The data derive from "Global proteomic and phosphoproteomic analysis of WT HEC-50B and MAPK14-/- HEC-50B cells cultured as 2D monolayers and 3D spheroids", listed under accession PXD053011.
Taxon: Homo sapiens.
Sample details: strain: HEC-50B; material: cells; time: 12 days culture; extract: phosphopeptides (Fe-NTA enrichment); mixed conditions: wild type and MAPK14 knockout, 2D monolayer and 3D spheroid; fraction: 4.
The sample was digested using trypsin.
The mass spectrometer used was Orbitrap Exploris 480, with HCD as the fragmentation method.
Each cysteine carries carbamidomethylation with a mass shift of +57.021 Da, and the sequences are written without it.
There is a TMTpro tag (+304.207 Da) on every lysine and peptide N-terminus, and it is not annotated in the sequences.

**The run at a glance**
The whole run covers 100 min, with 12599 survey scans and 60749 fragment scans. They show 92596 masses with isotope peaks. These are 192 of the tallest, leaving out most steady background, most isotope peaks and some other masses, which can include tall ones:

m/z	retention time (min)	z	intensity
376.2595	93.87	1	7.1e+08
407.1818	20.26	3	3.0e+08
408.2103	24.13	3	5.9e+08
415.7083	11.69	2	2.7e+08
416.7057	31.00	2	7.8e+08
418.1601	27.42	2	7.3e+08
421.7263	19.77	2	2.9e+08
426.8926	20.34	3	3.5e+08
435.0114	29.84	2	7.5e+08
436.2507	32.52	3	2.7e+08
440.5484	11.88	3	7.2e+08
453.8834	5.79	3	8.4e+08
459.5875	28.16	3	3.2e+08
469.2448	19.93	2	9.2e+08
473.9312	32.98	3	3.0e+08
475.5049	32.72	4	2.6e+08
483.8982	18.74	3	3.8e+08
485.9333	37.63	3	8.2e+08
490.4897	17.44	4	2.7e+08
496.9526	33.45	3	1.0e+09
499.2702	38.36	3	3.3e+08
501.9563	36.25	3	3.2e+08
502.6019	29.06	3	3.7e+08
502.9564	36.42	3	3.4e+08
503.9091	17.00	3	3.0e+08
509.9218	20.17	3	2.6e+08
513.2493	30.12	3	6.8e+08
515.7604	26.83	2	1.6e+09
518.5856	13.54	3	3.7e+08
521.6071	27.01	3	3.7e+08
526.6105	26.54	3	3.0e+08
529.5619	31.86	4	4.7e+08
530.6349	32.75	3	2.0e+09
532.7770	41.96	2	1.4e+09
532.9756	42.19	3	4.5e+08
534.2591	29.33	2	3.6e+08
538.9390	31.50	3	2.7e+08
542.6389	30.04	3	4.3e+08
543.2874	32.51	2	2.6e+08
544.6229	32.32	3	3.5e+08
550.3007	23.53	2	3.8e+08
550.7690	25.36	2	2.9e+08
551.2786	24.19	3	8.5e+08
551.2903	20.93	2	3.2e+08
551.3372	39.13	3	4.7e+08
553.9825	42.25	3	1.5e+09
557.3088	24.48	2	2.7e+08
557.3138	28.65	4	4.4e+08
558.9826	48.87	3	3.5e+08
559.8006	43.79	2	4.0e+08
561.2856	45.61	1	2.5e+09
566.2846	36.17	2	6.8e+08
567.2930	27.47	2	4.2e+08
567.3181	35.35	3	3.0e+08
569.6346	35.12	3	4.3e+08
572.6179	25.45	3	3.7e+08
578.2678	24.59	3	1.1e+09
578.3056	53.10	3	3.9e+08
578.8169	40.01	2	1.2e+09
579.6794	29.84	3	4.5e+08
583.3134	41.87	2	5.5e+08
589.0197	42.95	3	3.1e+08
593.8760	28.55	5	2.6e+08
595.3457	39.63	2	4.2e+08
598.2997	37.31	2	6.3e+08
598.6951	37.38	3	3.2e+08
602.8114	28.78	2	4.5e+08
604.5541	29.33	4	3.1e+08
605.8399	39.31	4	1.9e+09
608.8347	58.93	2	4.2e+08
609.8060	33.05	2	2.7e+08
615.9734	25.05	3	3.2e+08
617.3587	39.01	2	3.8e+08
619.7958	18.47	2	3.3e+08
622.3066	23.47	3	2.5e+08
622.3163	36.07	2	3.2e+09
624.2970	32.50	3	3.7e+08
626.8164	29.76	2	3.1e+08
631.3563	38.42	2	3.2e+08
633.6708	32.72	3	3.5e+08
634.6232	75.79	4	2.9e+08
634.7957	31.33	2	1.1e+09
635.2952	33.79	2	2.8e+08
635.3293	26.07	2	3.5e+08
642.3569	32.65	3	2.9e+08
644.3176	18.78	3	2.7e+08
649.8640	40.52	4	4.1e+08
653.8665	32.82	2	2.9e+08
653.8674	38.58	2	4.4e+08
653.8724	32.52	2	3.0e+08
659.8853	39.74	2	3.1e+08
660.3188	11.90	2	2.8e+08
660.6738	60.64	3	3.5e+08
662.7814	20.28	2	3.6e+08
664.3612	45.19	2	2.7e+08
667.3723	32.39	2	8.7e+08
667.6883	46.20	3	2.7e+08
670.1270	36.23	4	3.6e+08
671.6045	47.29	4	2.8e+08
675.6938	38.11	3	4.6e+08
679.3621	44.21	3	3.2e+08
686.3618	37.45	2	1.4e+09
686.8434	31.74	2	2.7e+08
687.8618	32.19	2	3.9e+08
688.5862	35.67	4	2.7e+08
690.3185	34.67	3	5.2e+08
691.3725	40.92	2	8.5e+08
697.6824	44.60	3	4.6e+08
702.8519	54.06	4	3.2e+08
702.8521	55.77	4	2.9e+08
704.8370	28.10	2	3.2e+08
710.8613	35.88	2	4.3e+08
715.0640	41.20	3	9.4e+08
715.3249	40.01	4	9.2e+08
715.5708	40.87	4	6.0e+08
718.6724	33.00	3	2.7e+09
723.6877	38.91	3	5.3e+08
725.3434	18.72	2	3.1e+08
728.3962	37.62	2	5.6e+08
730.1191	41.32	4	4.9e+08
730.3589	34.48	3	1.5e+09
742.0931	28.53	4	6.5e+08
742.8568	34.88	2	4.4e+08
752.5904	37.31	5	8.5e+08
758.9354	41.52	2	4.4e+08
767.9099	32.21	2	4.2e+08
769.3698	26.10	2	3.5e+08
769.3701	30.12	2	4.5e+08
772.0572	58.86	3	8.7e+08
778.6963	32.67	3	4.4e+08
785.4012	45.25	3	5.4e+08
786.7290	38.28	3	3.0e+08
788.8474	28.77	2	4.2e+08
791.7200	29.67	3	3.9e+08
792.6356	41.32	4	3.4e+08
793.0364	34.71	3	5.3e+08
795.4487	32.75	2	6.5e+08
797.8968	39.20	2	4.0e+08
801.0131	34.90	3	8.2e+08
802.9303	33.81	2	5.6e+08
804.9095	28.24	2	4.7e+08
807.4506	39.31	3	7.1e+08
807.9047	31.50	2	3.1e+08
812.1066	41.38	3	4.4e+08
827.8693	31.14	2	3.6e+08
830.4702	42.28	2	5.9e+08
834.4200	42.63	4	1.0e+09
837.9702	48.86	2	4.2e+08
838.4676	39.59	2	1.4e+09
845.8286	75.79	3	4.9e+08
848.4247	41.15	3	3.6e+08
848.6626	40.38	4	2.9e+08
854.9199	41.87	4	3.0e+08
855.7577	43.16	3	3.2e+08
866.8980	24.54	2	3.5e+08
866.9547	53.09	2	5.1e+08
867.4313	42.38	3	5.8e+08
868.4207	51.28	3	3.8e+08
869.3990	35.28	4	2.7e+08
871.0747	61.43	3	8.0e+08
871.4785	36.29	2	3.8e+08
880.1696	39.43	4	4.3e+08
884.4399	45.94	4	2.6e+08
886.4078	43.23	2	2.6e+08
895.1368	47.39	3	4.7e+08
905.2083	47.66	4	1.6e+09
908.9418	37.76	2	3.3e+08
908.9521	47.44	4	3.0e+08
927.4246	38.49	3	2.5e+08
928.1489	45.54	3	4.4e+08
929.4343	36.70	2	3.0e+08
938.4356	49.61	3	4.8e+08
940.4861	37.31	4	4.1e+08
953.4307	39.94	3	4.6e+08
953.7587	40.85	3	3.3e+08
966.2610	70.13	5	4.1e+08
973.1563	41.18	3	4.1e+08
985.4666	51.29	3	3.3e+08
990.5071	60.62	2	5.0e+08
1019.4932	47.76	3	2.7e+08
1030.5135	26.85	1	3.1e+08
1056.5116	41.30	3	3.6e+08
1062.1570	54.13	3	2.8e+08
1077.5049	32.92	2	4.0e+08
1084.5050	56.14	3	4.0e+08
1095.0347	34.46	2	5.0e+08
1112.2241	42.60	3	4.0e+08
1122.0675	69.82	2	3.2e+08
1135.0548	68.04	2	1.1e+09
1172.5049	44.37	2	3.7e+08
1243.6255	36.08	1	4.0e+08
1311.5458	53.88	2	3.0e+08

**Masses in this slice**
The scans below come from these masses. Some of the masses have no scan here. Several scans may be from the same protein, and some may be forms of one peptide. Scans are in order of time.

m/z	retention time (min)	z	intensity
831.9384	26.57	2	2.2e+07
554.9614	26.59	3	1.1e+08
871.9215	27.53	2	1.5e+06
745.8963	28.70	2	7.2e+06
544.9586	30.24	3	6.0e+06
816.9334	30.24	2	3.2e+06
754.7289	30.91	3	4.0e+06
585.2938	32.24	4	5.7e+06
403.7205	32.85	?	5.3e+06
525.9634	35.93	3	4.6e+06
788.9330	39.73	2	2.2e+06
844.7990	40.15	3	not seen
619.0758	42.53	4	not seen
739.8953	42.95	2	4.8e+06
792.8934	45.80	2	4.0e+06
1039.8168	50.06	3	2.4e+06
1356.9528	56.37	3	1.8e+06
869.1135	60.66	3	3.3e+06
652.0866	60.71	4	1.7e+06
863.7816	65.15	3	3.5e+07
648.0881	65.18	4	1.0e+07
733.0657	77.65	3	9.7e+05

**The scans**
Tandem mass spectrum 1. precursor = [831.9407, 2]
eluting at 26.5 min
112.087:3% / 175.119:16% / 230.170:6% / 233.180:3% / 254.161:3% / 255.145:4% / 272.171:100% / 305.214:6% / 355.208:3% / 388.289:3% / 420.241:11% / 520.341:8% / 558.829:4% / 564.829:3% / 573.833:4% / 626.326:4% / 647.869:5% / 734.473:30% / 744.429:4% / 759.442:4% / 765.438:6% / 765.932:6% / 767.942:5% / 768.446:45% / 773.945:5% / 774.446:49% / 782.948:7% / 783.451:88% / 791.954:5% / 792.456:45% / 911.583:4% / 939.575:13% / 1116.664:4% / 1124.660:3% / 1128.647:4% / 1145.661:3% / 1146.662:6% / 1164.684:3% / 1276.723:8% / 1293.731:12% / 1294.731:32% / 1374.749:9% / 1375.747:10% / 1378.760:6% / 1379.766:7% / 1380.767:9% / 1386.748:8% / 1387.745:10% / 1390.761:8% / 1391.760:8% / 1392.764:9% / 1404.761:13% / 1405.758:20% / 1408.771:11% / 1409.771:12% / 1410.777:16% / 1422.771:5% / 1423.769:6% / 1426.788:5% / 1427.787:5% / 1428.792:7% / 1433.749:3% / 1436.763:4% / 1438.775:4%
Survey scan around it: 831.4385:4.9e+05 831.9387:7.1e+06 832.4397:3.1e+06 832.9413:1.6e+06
Fragment annotation:
- y1, 175.12
- y2, 272.17
- b1, 420.24
- b3, 939.58
- y2-18, 254.16
- y2-17, 255.15
- y3-98, 355.21
- y6-98, 626.33
- y8-98, 1145.66
- b7-98, 1293.73
- b8-98, 1390.76
- a3, 911.58
- precursor-98^2, 782.95
- imm. R-17, 112.09
- cleaved tag, 305.21
- b8-98+i, 1391.76
- b8-98+2i, 1392.76
Possible sequences:
* DSKPSST(+79.97)PR, 0.90
Protein: Nucleophosmin (NPM1, P06748)

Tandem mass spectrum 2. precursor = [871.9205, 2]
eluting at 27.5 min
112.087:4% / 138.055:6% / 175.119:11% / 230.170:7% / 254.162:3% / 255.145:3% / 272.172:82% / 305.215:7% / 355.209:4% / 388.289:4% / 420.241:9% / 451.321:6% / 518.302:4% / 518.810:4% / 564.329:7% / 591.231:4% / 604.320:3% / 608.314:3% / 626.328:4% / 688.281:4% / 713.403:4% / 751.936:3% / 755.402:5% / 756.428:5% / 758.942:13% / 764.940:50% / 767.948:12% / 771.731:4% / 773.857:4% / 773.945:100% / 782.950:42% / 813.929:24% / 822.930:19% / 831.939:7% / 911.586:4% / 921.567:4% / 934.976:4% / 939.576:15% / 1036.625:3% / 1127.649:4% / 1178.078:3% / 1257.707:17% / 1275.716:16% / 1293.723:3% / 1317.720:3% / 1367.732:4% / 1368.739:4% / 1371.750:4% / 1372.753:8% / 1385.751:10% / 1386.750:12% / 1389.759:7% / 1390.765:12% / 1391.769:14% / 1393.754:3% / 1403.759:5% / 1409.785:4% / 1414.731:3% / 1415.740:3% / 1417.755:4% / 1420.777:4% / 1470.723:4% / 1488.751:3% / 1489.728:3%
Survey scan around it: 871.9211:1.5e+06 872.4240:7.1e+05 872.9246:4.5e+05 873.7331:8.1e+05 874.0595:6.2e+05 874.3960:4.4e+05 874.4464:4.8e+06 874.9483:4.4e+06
Compared with scan 1, the neutral mass is about 79.96 Da heavier. Shared peaks include that scan's b1, b3, y1 and y2.
Fragment annotation:
- y1, 175.12
- y2, 272.17
- b1, 420.24
- b3, 939.58
- b4, 1036.63
- y2-18, 254.16
- y2-17, 255.15
- y3-98, 355.21
- b3-18, 921.57
- a3, 911.59
- precursor-98^2, 822.93
- imm. R-17, 112.09
- cleaved tag, 305.22
Possible sequences:
* DSKPSS(+79.97)T(+79.97)PR, 0.55
* DSKPS(+79.97)ST(+79.97)PR, 0.40
* DS(+79.97)KPSST(+79.97)PR, 0.05
Same sequence; the site is what is uncertain.
Protein: Nucleophosmin (NPM1, P06748)

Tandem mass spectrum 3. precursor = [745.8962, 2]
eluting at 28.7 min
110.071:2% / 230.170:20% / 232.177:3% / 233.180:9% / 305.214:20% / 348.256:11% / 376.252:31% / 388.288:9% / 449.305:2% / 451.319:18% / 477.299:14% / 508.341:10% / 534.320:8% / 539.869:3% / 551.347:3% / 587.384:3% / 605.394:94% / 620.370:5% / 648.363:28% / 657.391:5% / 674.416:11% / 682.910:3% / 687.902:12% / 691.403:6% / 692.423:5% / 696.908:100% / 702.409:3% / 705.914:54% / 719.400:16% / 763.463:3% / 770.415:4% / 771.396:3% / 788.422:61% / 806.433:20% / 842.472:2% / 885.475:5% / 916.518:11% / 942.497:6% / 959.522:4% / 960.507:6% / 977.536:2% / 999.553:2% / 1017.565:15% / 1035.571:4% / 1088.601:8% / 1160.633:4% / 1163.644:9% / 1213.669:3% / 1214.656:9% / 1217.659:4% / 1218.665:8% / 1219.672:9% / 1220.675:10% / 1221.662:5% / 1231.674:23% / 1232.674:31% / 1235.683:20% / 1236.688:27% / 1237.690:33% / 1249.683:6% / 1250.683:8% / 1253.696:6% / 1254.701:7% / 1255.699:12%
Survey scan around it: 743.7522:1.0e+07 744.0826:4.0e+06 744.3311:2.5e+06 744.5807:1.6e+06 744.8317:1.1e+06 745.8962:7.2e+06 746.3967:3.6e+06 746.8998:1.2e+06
Fragment annotation:
- y1, 451.32
- y2, 508.34
- y3, 605.39
- b1, 376.25
- b2, 477.30
- b3, 534.32
- b4, 648.36
- b5, 719.40
- y3-18, 587.38
- y4-98, 674.42
- y7-98, 916.52
- y8-98, 1017.57
- b6-98, 788.42
- b7-98, 885.48
- b8-98, 942.50
- a1, 348.26
- a2, 449.31
- a4, 620.37
- a5, 691.40
- precursor-98^2, 696.91
- cleaved tag, 305.21
Possible sequences:
* ATGNAS(+79.97)PGK, 0.99
Protein: Lysine-specific histone demethylase 2 (KDM1B, Q8NB78)

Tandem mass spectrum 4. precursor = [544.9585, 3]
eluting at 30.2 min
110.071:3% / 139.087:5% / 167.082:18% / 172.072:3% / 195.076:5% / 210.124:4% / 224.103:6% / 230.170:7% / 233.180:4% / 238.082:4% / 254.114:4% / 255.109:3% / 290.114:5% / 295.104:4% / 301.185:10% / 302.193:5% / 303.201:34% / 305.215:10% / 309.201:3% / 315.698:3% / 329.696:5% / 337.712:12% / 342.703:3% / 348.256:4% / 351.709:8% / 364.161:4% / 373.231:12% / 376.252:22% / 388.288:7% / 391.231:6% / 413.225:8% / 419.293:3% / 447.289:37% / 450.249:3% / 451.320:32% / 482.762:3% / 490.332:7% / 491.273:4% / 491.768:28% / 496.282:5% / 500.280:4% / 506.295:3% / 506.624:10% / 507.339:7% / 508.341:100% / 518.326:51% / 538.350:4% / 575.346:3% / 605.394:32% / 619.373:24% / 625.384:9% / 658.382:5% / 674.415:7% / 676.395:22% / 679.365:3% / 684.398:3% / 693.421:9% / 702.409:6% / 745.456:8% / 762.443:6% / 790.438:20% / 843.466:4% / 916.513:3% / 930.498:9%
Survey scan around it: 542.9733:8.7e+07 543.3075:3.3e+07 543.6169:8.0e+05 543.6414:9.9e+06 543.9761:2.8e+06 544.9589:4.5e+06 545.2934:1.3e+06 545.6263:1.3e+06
Compared with scan 3, the neutral mass is about 142.08 Da heavier. Shared peaks include that scan's b1, y1, y2 and y3. Moved by the same mass: that scan's b2 to 619.37 (b4 here), b3 to 676.40 (b5 here), b4 to 790.44 (b6 here).
Fragment annotation:
- y1, 451.32
- y2, 508.34
- y3, 605.39
- y3^2, 303.20
- b1, 376.25
- b2, 447.29
- b3, 518.33
- b4, 619.37
- b5, 676.40
- b6, 790.44
- y4-98, 674.42
- y4-98^2, 337.71
- y5-98, 745.46
- y5-98^2, 373.23
- y7-98, 916.51
- b5-18, 658.38
- b7-18, 843.47
- b8-98, 930.50
- a1, 348.26
- a2, 419.29
- a3, 490.33
- a6, 762.44
- internal GN, 172.07
- cleaved tag, 305.22
Possible sequences:
* AAATGNAS(+79.97)PGK, 0.99
Protein: Lysine-specific histone demethylase 2 (KDM1B, Q8NB78)

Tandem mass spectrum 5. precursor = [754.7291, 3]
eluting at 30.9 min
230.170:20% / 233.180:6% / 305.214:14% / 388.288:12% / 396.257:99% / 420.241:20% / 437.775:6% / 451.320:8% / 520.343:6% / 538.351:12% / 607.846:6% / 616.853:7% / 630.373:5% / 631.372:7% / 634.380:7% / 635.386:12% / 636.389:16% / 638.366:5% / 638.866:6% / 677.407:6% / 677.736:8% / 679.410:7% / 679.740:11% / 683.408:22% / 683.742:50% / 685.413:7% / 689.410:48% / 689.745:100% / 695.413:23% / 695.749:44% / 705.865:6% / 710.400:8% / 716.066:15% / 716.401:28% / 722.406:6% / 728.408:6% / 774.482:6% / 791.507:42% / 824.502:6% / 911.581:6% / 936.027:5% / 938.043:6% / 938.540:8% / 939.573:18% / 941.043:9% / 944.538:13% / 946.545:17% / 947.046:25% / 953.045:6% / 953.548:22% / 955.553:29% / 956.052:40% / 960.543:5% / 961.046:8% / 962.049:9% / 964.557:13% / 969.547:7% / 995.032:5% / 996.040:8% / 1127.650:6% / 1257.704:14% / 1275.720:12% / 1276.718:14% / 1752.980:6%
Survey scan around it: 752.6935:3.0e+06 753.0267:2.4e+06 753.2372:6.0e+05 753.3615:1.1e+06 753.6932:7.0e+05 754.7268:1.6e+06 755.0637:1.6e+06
Fragment annotation:
- y1, 451.32
- y2, 538.35
- y4, 791.51
- y4^2, 396.26
- b1, 420.24
- b3, 939.57
- y2-18, 520.34
- y4-17, 774.48
- y5-98^2, 437.78
- a3, 911.58
- cleaved tag, 305.21
Possible sequences:
* DSKPSS(+79.97)T(+79.97)PRSK, 0.55
* DSKPS(+79.97)ST(+79.97)PRSK, 0.35
* DS(+79.97)KPSST(+79.97)PRSK, 0.05
Same sequence; the site is what is uncertain.
Protein: Nucleophosmin (NPM1, P06748)

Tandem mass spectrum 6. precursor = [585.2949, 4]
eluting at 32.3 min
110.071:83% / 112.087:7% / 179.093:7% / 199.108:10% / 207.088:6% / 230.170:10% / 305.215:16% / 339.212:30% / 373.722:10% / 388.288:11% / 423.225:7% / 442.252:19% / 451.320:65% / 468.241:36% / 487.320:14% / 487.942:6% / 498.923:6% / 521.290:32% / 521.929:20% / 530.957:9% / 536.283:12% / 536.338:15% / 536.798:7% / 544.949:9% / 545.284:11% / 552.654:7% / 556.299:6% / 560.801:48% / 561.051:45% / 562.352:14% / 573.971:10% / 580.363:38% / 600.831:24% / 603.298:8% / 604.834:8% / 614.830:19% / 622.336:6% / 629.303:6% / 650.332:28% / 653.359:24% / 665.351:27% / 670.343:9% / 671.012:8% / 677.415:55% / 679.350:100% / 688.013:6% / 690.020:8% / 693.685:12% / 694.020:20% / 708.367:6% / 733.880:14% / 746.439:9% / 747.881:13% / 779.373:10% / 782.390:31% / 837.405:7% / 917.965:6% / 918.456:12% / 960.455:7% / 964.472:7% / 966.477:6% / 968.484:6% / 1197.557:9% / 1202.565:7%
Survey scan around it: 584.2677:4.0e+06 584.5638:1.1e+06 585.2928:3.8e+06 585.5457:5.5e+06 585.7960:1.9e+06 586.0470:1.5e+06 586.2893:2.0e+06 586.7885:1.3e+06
Fragment annotation:
- y1, 451.32
- y2, 580.36
- y3, 677.42
- y3^2, 339.21
- b2, 521.29
- b3, 650.33
- b4, 779.37
- b5^2, 468.24
- b8^2, 614.83
- b9^2, 679.35
- b10^2, 747.88
- b10^3, 498.92
- y2-18, 562.35
- y4-98, 746.44
- y4-98^2, 373.72
- y5-98^2, 442.25
- y8-98^2, 604.83
- y9-98^2, 653.36
- y13-98^2, 917.97
- b5-17, 918.46
- b9-18^2, 670.34
- b11-98^2, 782.39
- a3, 622.34
- precursor-98^4, 560.80
- internal PPVE, 423.23
- imm. H, 110.07
- imm. R-17, 112.09
- cleaved tag, 305.22
- precursor-98^4+i, 561.05
Possible sequences:
* TDEERPPVEHS(+79.97)PEK, 0.99
Protein: Transcription elongation factor A protein-like 1 (TCEAL1, Q15170)

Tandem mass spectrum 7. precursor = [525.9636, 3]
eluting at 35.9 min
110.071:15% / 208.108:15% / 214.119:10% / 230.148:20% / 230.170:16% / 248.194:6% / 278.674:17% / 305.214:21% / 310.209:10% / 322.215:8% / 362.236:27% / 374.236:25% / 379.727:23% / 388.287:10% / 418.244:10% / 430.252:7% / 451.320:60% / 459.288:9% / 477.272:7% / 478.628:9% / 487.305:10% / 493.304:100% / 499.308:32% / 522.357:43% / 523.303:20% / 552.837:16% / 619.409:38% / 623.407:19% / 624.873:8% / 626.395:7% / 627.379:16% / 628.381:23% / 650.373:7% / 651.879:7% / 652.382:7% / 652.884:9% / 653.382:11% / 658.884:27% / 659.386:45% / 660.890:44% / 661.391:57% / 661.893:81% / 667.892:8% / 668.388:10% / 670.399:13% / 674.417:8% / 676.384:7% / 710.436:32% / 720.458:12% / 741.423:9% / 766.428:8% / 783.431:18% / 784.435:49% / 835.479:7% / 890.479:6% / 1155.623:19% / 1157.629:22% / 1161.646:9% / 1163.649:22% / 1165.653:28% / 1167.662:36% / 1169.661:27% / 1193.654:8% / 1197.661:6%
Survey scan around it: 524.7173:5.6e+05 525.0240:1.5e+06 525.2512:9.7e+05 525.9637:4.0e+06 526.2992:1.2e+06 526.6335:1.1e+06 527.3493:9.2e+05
Fragment annotation:
- y1, 451.32
- y2, 522.36
- y3, 619.41
- y3^2, 310.21
- y4, 720.46
- y5, 835.48
- y5^2, 418.24
- y7^2, 552.84
- b3-98^2, 322.22
- b4-98^2, 379.73
- b5-98^2, 430.25
- precursor-98^3, 493.30
- cleaved tag, 305.21
Possible sequences:
* S(+79.97)IRDTPAK, 0.99
Protein: Nucleophosmin (NPM1, P06748)

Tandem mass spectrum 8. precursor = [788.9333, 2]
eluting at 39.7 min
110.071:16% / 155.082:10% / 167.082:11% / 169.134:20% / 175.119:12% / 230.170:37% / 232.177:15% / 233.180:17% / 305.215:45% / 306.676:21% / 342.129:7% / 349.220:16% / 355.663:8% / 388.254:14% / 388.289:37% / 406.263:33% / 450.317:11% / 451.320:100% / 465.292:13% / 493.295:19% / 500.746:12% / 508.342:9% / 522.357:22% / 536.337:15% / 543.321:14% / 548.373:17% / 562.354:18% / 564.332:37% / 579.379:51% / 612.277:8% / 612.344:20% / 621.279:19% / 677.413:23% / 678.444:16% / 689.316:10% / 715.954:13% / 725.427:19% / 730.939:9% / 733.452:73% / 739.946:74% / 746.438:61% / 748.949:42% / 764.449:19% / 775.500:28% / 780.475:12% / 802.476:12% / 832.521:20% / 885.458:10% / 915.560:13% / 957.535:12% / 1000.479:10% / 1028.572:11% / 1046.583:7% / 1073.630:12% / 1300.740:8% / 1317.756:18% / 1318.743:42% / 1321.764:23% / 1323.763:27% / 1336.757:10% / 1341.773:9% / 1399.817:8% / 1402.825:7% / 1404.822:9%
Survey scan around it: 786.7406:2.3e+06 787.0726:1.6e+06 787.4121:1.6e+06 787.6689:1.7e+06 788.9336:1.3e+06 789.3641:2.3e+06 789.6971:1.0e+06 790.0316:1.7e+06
Fragment annotation:
- y1, 451.32
- y2, 522.36
- y4, 733.45
- b1, 406.26
- b2, 493.30
- b3, 564.33
- b4, 677.41
- y5-98, 802.48
- y6-98, 915.56
- y8-98, 1073.63
- b5-98, 746.44
- b7-98, 957.54
- b8-98, 1028.57
- a3, 536.34
- precursor-98^2, 739.95
- cleaved tag, 305.22
Possible sequences:
* TSALS(+79.97)PNAK, 0.99
Protein: Protein Tob1 (TOB1, P50616)

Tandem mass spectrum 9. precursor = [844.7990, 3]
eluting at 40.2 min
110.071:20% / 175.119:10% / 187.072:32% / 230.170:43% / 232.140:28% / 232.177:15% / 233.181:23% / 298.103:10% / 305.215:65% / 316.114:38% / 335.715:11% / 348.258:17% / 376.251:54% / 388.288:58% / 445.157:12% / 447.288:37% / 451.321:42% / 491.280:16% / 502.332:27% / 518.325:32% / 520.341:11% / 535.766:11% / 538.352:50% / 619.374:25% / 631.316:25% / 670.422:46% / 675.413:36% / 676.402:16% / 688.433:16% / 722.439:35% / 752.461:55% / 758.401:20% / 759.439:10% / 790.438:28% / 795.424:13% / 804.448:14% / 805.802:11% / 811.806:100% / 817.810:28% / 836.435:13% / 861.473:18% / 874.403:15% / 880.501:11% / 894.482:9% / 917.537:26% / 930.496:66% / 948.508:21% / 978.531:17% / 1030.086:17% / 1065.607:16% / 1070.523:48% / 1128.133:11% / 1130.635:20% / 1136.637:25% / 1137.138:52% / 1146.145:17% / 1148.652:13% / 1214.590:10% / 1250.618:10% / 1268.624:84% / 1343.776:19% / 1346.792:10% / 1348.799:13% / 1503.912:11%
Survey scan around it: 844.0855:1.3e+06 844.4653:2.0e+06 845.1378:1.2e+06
Fragment annotation:
- y1, 451.32
- y2, 538.35
- y3, 675.41
- y4, 804.45
- y5, 917.54
- y8, 1503.91
- y8^2, 752.46
- b1, 376.25
- b2, 447.29
- b3, 518.33
- b4, 619.37
- b6, 790.44
- b7, 861.47
- y2-18, 520.34
- b8-98, 930.50
- a1, 348.26
- precursor-98^3, 811.81
- imm. H, 110.07
- cleaved tag, 305.22
Possible sequences:
* AAATGNAS(+79.97)PGKLEHSK with an M+1 precursor, 0.99
Protein: Lysine-specific histone demethylase 2 (KDM1B, Q8NB78)

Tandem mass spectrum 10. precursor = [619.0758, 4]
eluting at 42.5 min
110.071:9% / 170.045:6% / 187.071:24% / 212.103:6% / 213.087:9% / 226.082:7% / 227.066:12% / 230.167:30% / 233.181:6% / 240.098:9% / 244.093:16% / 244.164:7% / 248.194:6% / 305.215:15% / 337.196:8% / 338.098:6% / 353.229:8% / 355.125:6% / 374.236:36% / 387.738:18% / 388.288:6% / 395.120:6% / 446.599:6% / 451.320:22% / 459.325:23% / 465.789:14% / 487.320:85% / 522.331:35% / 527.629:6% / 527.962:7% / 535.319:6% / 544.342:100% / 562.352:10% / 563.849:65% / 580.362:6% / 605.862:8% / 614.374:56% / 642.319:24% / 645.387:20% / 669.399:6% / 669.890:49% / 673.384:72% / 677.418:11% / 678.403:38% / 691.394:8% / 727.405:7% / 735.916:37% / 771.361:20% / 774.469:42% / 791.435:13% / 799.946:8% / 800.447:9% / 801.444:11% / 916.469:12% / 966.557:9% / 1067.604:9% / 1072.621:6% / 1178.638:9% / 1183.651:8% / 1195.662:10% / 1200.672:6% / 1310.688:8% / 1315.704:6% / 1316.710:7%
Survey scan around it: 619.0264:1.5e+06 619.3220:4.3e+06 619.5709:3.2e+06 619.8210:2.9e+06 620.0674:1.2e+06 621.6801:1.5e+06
Fragment annotation:
- y1, 451.32
- y2, 580.36
- y3, 677.42
- y8, 1310.69
- y2-18, 562.35
- cleaved tag, 305.22
Possible sequences:
* S(+79.97)PQVPAAQQMLNFPEK, 0.90
Protein: SWI/SNF complex subunit SMARCC1 (SMARCC1, Q92922)

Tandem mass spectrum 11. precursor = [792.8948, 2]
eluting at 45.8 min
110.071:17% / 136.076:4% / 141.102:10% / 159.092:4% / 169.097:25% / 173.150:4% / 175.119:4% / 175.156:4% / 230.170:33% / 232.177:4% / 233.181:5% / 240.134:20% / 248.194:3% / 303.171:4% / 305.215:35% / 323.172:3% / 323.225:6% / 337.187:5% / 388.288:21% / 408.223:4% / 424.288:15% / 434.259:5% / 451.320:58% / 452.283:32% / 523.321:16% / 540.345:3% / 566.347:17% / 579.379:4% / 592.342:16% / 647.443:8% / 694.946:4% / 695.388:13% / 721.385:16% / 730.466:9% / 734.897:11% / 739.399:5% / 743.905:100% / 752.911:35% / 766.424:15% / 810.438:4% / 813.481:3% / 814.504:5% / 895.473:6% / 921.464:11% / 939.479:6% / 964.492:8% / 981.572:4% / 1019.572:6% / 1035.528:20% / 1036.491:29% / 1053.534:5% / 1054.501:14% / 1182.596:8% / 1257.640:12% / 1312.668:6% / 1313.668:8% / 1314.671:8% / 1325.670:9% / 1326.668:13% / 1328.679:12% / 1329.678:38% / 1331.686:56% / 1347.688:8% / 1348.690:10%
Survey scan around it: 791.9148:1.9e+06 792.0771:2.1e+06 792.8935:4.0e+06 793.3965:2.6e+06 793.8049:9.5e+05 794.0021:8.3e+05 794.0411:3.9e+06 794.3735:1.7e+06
Fragment annotation:
- y1, 451.32
- y2, 566.35
- y3, 695.39
- y4, 766.42
- y5, 895.47
- b1, 452.28
- b2, 523.32
- y6-98, 964.49
- y7-98, 1035.53
- b3-98, 592.34
- b4-98, 721.39
- b6-98, 921.46
- b7-98, 1036.49
- a1, 424.29
- precursor-98^2, 743.91
- cleaved tag, 305.22
Possible sequences:
* FAS(+79.97)EAEDK, 0.99
Protein: Leucine--tRNA ligase, cytoplasmic (LARS1, Q9P2J5)

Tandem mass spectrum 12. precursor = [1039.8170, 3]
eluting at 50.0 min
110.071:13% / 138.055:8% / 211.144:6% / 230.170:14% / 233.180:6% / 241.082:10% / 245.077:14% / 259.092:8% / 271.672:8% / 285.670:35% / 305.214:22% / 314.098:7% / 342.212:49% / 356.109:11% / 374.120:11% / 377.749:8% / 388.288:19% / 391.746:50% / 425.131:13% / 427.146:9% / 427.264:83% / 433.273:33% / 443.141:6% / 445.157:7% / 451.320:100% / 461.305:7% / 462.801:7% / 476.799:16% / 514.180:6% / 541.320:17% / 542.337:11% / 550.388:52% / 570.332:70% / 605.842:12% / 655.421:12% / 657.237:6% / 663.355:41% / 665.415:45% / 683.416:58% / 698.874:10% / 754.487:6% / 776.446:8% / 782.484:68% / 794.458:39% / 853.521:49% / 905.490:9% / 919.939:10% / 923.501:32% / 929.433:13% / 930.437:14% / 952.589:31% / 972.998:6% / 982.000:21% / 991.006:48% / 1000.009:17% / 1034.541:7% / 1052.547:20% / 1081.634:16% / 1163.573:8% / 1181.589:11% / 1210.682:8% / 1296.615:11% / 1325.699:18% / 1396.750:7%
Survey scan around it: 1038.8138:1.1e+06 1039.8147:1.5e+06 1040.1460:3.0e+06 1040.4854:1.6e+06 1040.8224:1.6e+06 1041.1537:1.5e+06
Fragment annotation:
- y1, 451.32
- y2, 550.39
- y3, 665.42
- y4, 794.46
- y5, 923.50
- y6, 1052.55
- y7, 1181.59
- y8, 1296.62
- b1, 433.27
- b2, 570.33
- b2^2, 285.67
- b3, 683.42
- b3^2, 342.21
- b4, 782.48
- b4^2, 391.75
- b5, 853.52
- b5^2, 427.26
- b6, 952.59
- b6^2, 476.80
- b7, 1081.63
- b7^2, 541.32
- b8, 1210.68
- b8^2, 605.84
- b9, 1325.70
- b9^2, 663.36
- b10, 1396.75
- b10^2, 698.87
- y4-18, 776.45
- y5-18, 905.49
- y6-18, 1034.54
- y7-18, 1163.57
- b14-98^2, 919.94
- a2, 542.34
- a3, 655.42
- a4, 754.49
- internal EE-18, 241.08
- internal ED, 245.08
- internal EE, 259.09
- internal EED-18, 356.11
- internal EED, 374.12
- internal EEDA, 445.16
- imm. H, 110.07
- cleaved tag, 305.21
Possible sequences:
* QHLVAVEEDAES(+79.97)EDEEEEDVK, 0.99
Protein: Nucleophosmin (NPM1, P06748)

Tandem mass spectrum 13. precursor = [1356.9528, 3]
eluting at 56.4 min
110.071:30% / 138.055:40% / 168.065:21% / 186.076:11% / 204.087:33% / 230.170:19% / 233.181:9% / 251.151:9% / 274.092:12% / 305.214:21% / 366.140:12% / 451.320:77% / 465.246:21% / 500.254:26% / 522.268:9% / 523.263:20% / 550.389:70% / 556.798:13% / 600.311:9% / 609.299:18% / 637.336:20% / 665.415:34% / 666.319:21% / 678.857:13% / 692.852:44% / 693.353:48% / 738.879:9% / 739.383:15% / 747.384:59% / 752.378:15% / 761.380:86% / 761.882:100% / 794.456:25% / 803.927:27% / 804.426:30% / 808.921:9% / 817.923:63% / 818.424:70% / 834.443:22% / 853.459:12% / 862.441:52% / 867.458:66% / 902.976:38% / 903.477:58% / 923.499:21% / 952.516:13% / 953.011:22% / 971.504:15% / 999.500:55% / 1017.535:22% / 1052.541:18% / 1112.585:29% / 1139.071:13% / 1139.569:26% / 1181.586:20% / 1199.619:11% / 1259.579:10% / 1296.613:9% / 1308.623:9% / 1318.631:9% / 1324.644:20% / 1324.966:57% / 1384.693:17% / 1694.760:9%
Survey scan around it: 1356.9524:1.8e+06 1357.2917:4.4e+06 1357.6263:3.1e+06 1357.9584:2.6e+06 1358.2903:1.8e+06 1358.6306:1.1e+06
Relative to scan 12, the neutral mass is about 951.41 Da heavier. Recurring here: scan 12's y1, y2, y3, y4, y5, y6, y7 and y8. Moved by the same mass, divided by the ion's charge: that scan's b1 to 1384.69 (b11 here), b2^2 to 761.38 (b12^2 here), b3^2 to 817.92 (b13^2 here), b4^2 to 867.46 (b14^2 here), b5^2 to 902.98 (b15^2 here).
Fragment annotation:
- y1, 451.32
- y2, 550.39
- y3, 665.42
- y4, 794.46
- y5, 923.50
- y6, 1052.54
- y7, 1181.59
- y8, 1296.61
- b1, 465.25
- b2, 522.27
- b3, 609.30
- b4, 666.32
- b6, 862.44
- b7, 999.50
- b7^2, 500.25
- b8, 1112.59
- b8^2, 556.80
- b9, 1199.62
- b9^2, 600.31
- b11, 1384.69
- b11^2, 692.85
- b12^2, 761.38
- b13^2, 817.92
- b14^2, 867.46
- b15^2, 902.98
- b16^2, 952.52
- b19^2, 1139.07
- y12-98, 1694.76
- b12-18^2, 752.38
- b13-18^2, 808.92
- a6, 834.44
- a7, 971.50
- internal HI, 251.15
- imm. H, 110.07
- cleaved tag, 305.21
- b11^2+i, 693.35
- b12^2+i, 761.88
- b13^2+i, 818.42
- b15^2+i, 903.48
- b16^2+i, 953.01
- b19^2+i, 1139.57
Possible sequences:
* CGSGPVHISGQHLVAVEEDAES(+79.97)EDEEEEDVK, 0.99
Protein: Nucleophosmin (NPM1, P06748)

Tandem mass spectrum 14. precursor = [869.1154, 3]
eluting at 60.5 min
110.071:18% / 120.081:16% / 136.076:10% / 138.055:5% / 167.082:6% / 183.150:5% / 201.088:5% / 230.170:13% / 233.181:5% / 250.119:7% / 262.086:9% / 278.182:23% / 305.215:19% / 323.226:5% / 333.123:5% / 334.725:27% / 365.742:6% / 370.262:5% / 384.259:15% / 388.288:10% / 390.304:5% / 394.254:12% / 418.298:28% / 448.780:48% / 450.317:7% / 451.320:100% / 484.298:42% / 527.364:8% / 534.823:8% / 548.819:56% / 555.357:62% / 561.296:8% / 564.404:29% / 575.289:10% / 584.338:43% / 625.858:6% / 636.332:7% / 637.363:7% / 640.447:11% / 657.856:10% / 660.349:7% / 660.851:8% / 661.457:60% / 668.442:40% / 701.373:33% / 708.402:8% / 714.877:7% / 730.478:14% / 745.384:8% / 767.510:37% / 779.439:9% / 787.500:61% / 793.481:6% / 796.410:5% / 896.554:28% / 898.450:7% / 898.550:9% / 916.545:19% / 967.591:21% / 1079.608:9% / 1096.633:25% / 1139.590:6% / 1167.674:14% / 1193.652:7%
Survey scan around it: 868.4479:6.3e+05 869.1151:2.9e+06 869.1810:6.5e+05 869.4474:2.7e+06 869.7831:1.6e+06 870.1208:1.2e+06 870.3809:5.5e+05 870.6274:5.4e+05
Fragment annotation:
- y1, 451.32
- y2, 564.40
- y3, 661.46
- b1, 418.30
- b2, 555.36
- b2^2, 278.18
- b3, 668.44
- b3^2, 334.73
- b4, 767.51
- b4^2, 384.26
- b5, 896.55
- b5^2, 448.78
- b6, 967.59
- b6^2, 484.30
- b7, 1096.63
- b7^2, 548.82
- b8, 1167.67
- b8^2, 584.34
- b9^2, 657.86
- b10^2, 714.88
- b11^2, 796.41
- y4-98, 730.48
- y4-98^2, 365.74
- y5-98, 787.50
- y5-98^2, 394.25
- y6-98, 916.55
- y7-98, 1079.61
- y8-98, 1193.65
- a1, 390.30
- a2, 527.36
- a3, 640.45
- internal EA, 201.09
- internal M(+15.99)N, 262.09
- internal AM(+15.99)N, 333.12
- imm. H, 110.07
- imm. Y, 136.08
- cleaved tag, 305.22
Possible sequences:
* LHIVEAEAM(+15.99)NYEGS(+79.97)PIK, 0.99
Protein: Nucleophosmin (NPM1, P06748)

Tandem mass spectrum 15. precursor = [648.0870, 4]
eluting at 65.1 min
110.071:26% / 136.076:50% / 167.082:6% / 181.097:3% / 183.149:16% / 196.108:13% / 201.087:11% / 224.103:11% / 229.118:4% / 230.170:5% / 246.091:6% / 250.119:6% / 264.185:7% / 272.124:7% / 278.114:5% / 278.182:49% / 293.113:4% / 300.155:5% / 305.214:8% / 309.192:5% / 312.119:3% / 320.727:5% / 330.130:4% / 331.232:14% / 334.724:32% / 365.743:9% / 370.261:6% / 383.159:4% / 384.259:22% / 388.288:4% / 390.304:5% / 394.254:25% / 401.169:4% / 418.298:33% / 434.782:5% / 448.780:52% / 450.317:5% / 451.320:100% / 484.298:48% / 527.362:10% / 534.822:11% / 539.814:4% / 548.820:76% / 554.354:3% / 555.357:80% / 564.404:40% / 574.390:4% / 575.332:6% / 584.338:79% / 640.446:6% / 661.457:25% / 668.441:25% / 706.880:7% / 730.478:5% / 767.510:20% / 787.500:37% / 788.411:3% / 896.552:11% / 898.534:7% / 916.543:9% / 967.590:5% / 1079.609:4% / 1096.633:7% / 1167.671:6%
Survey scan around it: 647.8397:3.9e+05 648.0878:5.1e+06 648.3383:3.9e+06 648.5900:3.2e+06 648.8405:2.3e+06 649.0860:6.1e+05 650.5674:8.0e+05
Against scan 14, the neutral mass is about 16.01 Da lighter. Recurring here: scan 14's b6^2, b7, b7^2, b8, b8^2, y1, y2 and y3. Moved by the same mass, divided by the ion's charge: scan 14's b10^2 to 706.88, b11^2 to 788.41.
Fragment annotation:
- y1, 451.32
- y2, 564.40
- y3, 661.46
- y3^2, 331.23
- b1, 418.30
- b2, 555.36
- b2^2, 278.18
- b3, 668.44
- b3^2, 334.72
- b4, 767.51
- b4^2, 384.26
- b5, 896.55
- b5^2, 448.78
- b6, 967.59
- b6^2, 484.30
- b7, 1096.63
- b7^2, 548.82
- b8, 1167.67
- b8^2, 584.34
- b10^2, 706.88
- b11^2, 788.41
- y4-98, 730.48
- y4-98^2, 365.74
- y5-98, 787.50
- y5-98^2, 394.25
- y6-98, 916.54
- y7-98, 1079.61
- b7-18^2, 539.81
- b8-18^2, 575.33
- a1, 390.30
- a2, 527.36
- a3, 640.45
- internal EA, 201.09
- internal VE, 229.12
- internal MN, 246.09
- internal NY-28, 250.12
- internal AEA, 272.12
- internal NY, 278.11
- internal YE, 293.11
- internal VEA, 300.16
- internal EAE-18, 312.12
- internal EAE, 330.13
- internal EAEA, 401.17
- imm. H, 110.07
- imm. Y, 136.08
- cleaved tag, 305.21
Possible sequences:
* LHIVEAEAMNYEGS(+79.97)PIK, 0.99
Protein: Nucleophosmin (NPM1, P06748)

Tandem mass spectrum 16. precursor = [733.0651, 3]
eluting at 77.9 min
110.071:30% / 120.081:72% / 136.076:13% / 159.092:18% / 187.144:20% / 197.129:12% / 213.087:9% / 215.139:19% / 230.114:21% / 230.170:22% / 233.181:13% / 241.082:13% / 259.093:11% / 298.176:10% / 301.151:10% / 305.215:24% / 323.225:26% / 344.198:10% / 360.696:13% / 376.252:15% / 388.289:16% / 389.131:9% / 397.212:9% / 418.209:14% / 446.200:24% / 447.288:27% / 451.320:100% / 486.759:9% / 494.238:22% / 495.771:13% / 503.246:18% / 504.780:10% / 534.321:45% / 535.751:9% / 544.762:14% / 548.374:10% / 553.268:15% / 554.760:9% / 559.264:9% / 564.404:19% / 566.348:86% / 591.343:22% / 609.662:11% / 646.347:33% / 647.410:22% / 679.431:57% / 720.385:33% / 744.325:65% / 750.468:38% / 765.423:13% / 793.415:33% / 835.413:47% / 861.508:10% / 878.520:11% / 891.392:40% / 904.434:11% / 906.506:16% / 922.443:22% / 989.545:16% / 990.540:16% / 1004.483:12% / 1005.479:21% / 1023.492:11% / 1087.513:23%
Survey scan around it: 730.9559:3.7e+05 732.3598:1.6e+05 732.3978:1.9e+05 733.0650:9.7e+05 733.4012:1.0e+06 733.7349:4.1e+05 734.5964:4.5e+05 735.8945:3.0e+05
Fragment annotation:
- y1, 451.32
- y2, 566.35
- y3, 679.43
- y4, 750.47
- y5, 878.52
- b4, 744.33
- b5, 891.39
- b6, 1004.48
- y5-17, 861.51
- b4-98, 646.35
- b5-98, 793.42
- b6-98, 906.51
- b7-18, 1087.51
- internal LT-28, 187.14
- internal LT-18, 197.13
- internal LT, 215.14
- internal TQ, 230.11
- internal TQA, 301.15
- imm. F, 120.08
- cleaved tag, 305.22
Possible sequences:
* ST(+79.97)GNFLTLTQAIDK, 0.65
* S(+79.97)TGNFLTLTQAIDK, 0.35
Same sequence; the site is what is uncertain.
Protein: Leucine--tRNA ligase, cytoplasmic (LARS1, Q9P2J5)

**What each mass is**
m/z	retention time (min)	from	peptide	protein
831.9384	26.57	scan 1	DSKPSST(+79.97)PR	NPM1
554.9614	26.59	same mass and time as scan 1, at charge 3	DSKPSST(+79.97)PR	NPM1
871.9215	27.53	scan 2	DSKPSS(+79.97)T(+79.97)PR (site uncertain)	NPM1
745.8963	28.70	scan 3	ATGNAS(+79.97)PGK	KDM1B
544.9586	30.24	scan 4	AAATGNAS(+79.97)PGK	KDM1B
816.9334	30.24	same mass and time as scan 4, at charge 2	AAATGNAS(+79.97)PGK	KDM1B
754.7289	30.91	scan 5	DSKPSS(+79.97)T(+79.97)PRSK (site uncertain)	NPM1
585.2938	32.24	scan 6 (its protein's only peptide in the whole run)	TDEERPPVEHS(+79.97)PEK	TCEAL1 (rests on one peptide)
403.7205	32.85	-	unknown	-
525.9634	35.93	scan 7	S(+79.97)IRDTPAK	NPM1
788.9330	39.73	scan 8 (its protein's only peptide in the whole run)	TSALS(+79.97)PNAK	TOB1 (rests on one peptide)
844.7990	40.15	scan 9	AAATGNAS(+79.97)PGKLEHSK with an M+1 precursor	KDM1B
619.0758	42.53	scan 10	S(+79.97)PQVPAAQQMLNFPEK	SMARCC1
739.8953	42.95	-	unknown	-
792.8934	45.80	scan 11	FAS(+79.97)EAEDK	LARS1
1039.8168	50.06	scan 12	QHLVAVEEDAES(+79.97)EDEEEEDVK	NPM1
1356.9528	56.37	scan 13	CGSGPVHISGQHLVAVEEDAES(+79.97)EDEEEEDVK	NPM1
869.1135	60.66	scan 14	LHIVEAEAM(+15.99)NYEGS(+79.97)PIK	NPM1
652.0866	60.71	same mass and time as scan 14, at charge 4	LHIVEAEAM(+15.99)NYEGS(+79.97)PIK	NPM1
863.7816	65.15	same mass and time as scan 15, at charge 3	LHIVEAEAMNYEGS(+79.97)PIK	NPM1
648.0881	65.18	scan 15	LHIVEAEAMNYEGS(+79.97)PIK	NPM1
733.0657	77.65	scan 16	ST(+79.97)GNFLTLTQAIDK (site uncertain)	LARS1

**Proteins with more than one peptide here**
- Scans 1, 2, 5, 7, 12, 13, 14 and 15: 6 peptides of Nucleophosmin (NPM1, P06748). These scans cover residues 57-73, 104-134, 195-202 and 213-223 of its 294 residues.
- Scans 3, 4 and 9: 3 peptides of Lysine-specific histone demethylase 2 (KDM1B, Q8NB78). These scans cover residues 240-255 of its 822 residues.
- Scans 11 and 16: 2 peptides of Leucine--tRNA ligase, cytoplasmic (LARS1, Q9P2J5). These scans cover residues 720-733 and 1040-1047 of its 1176 residues.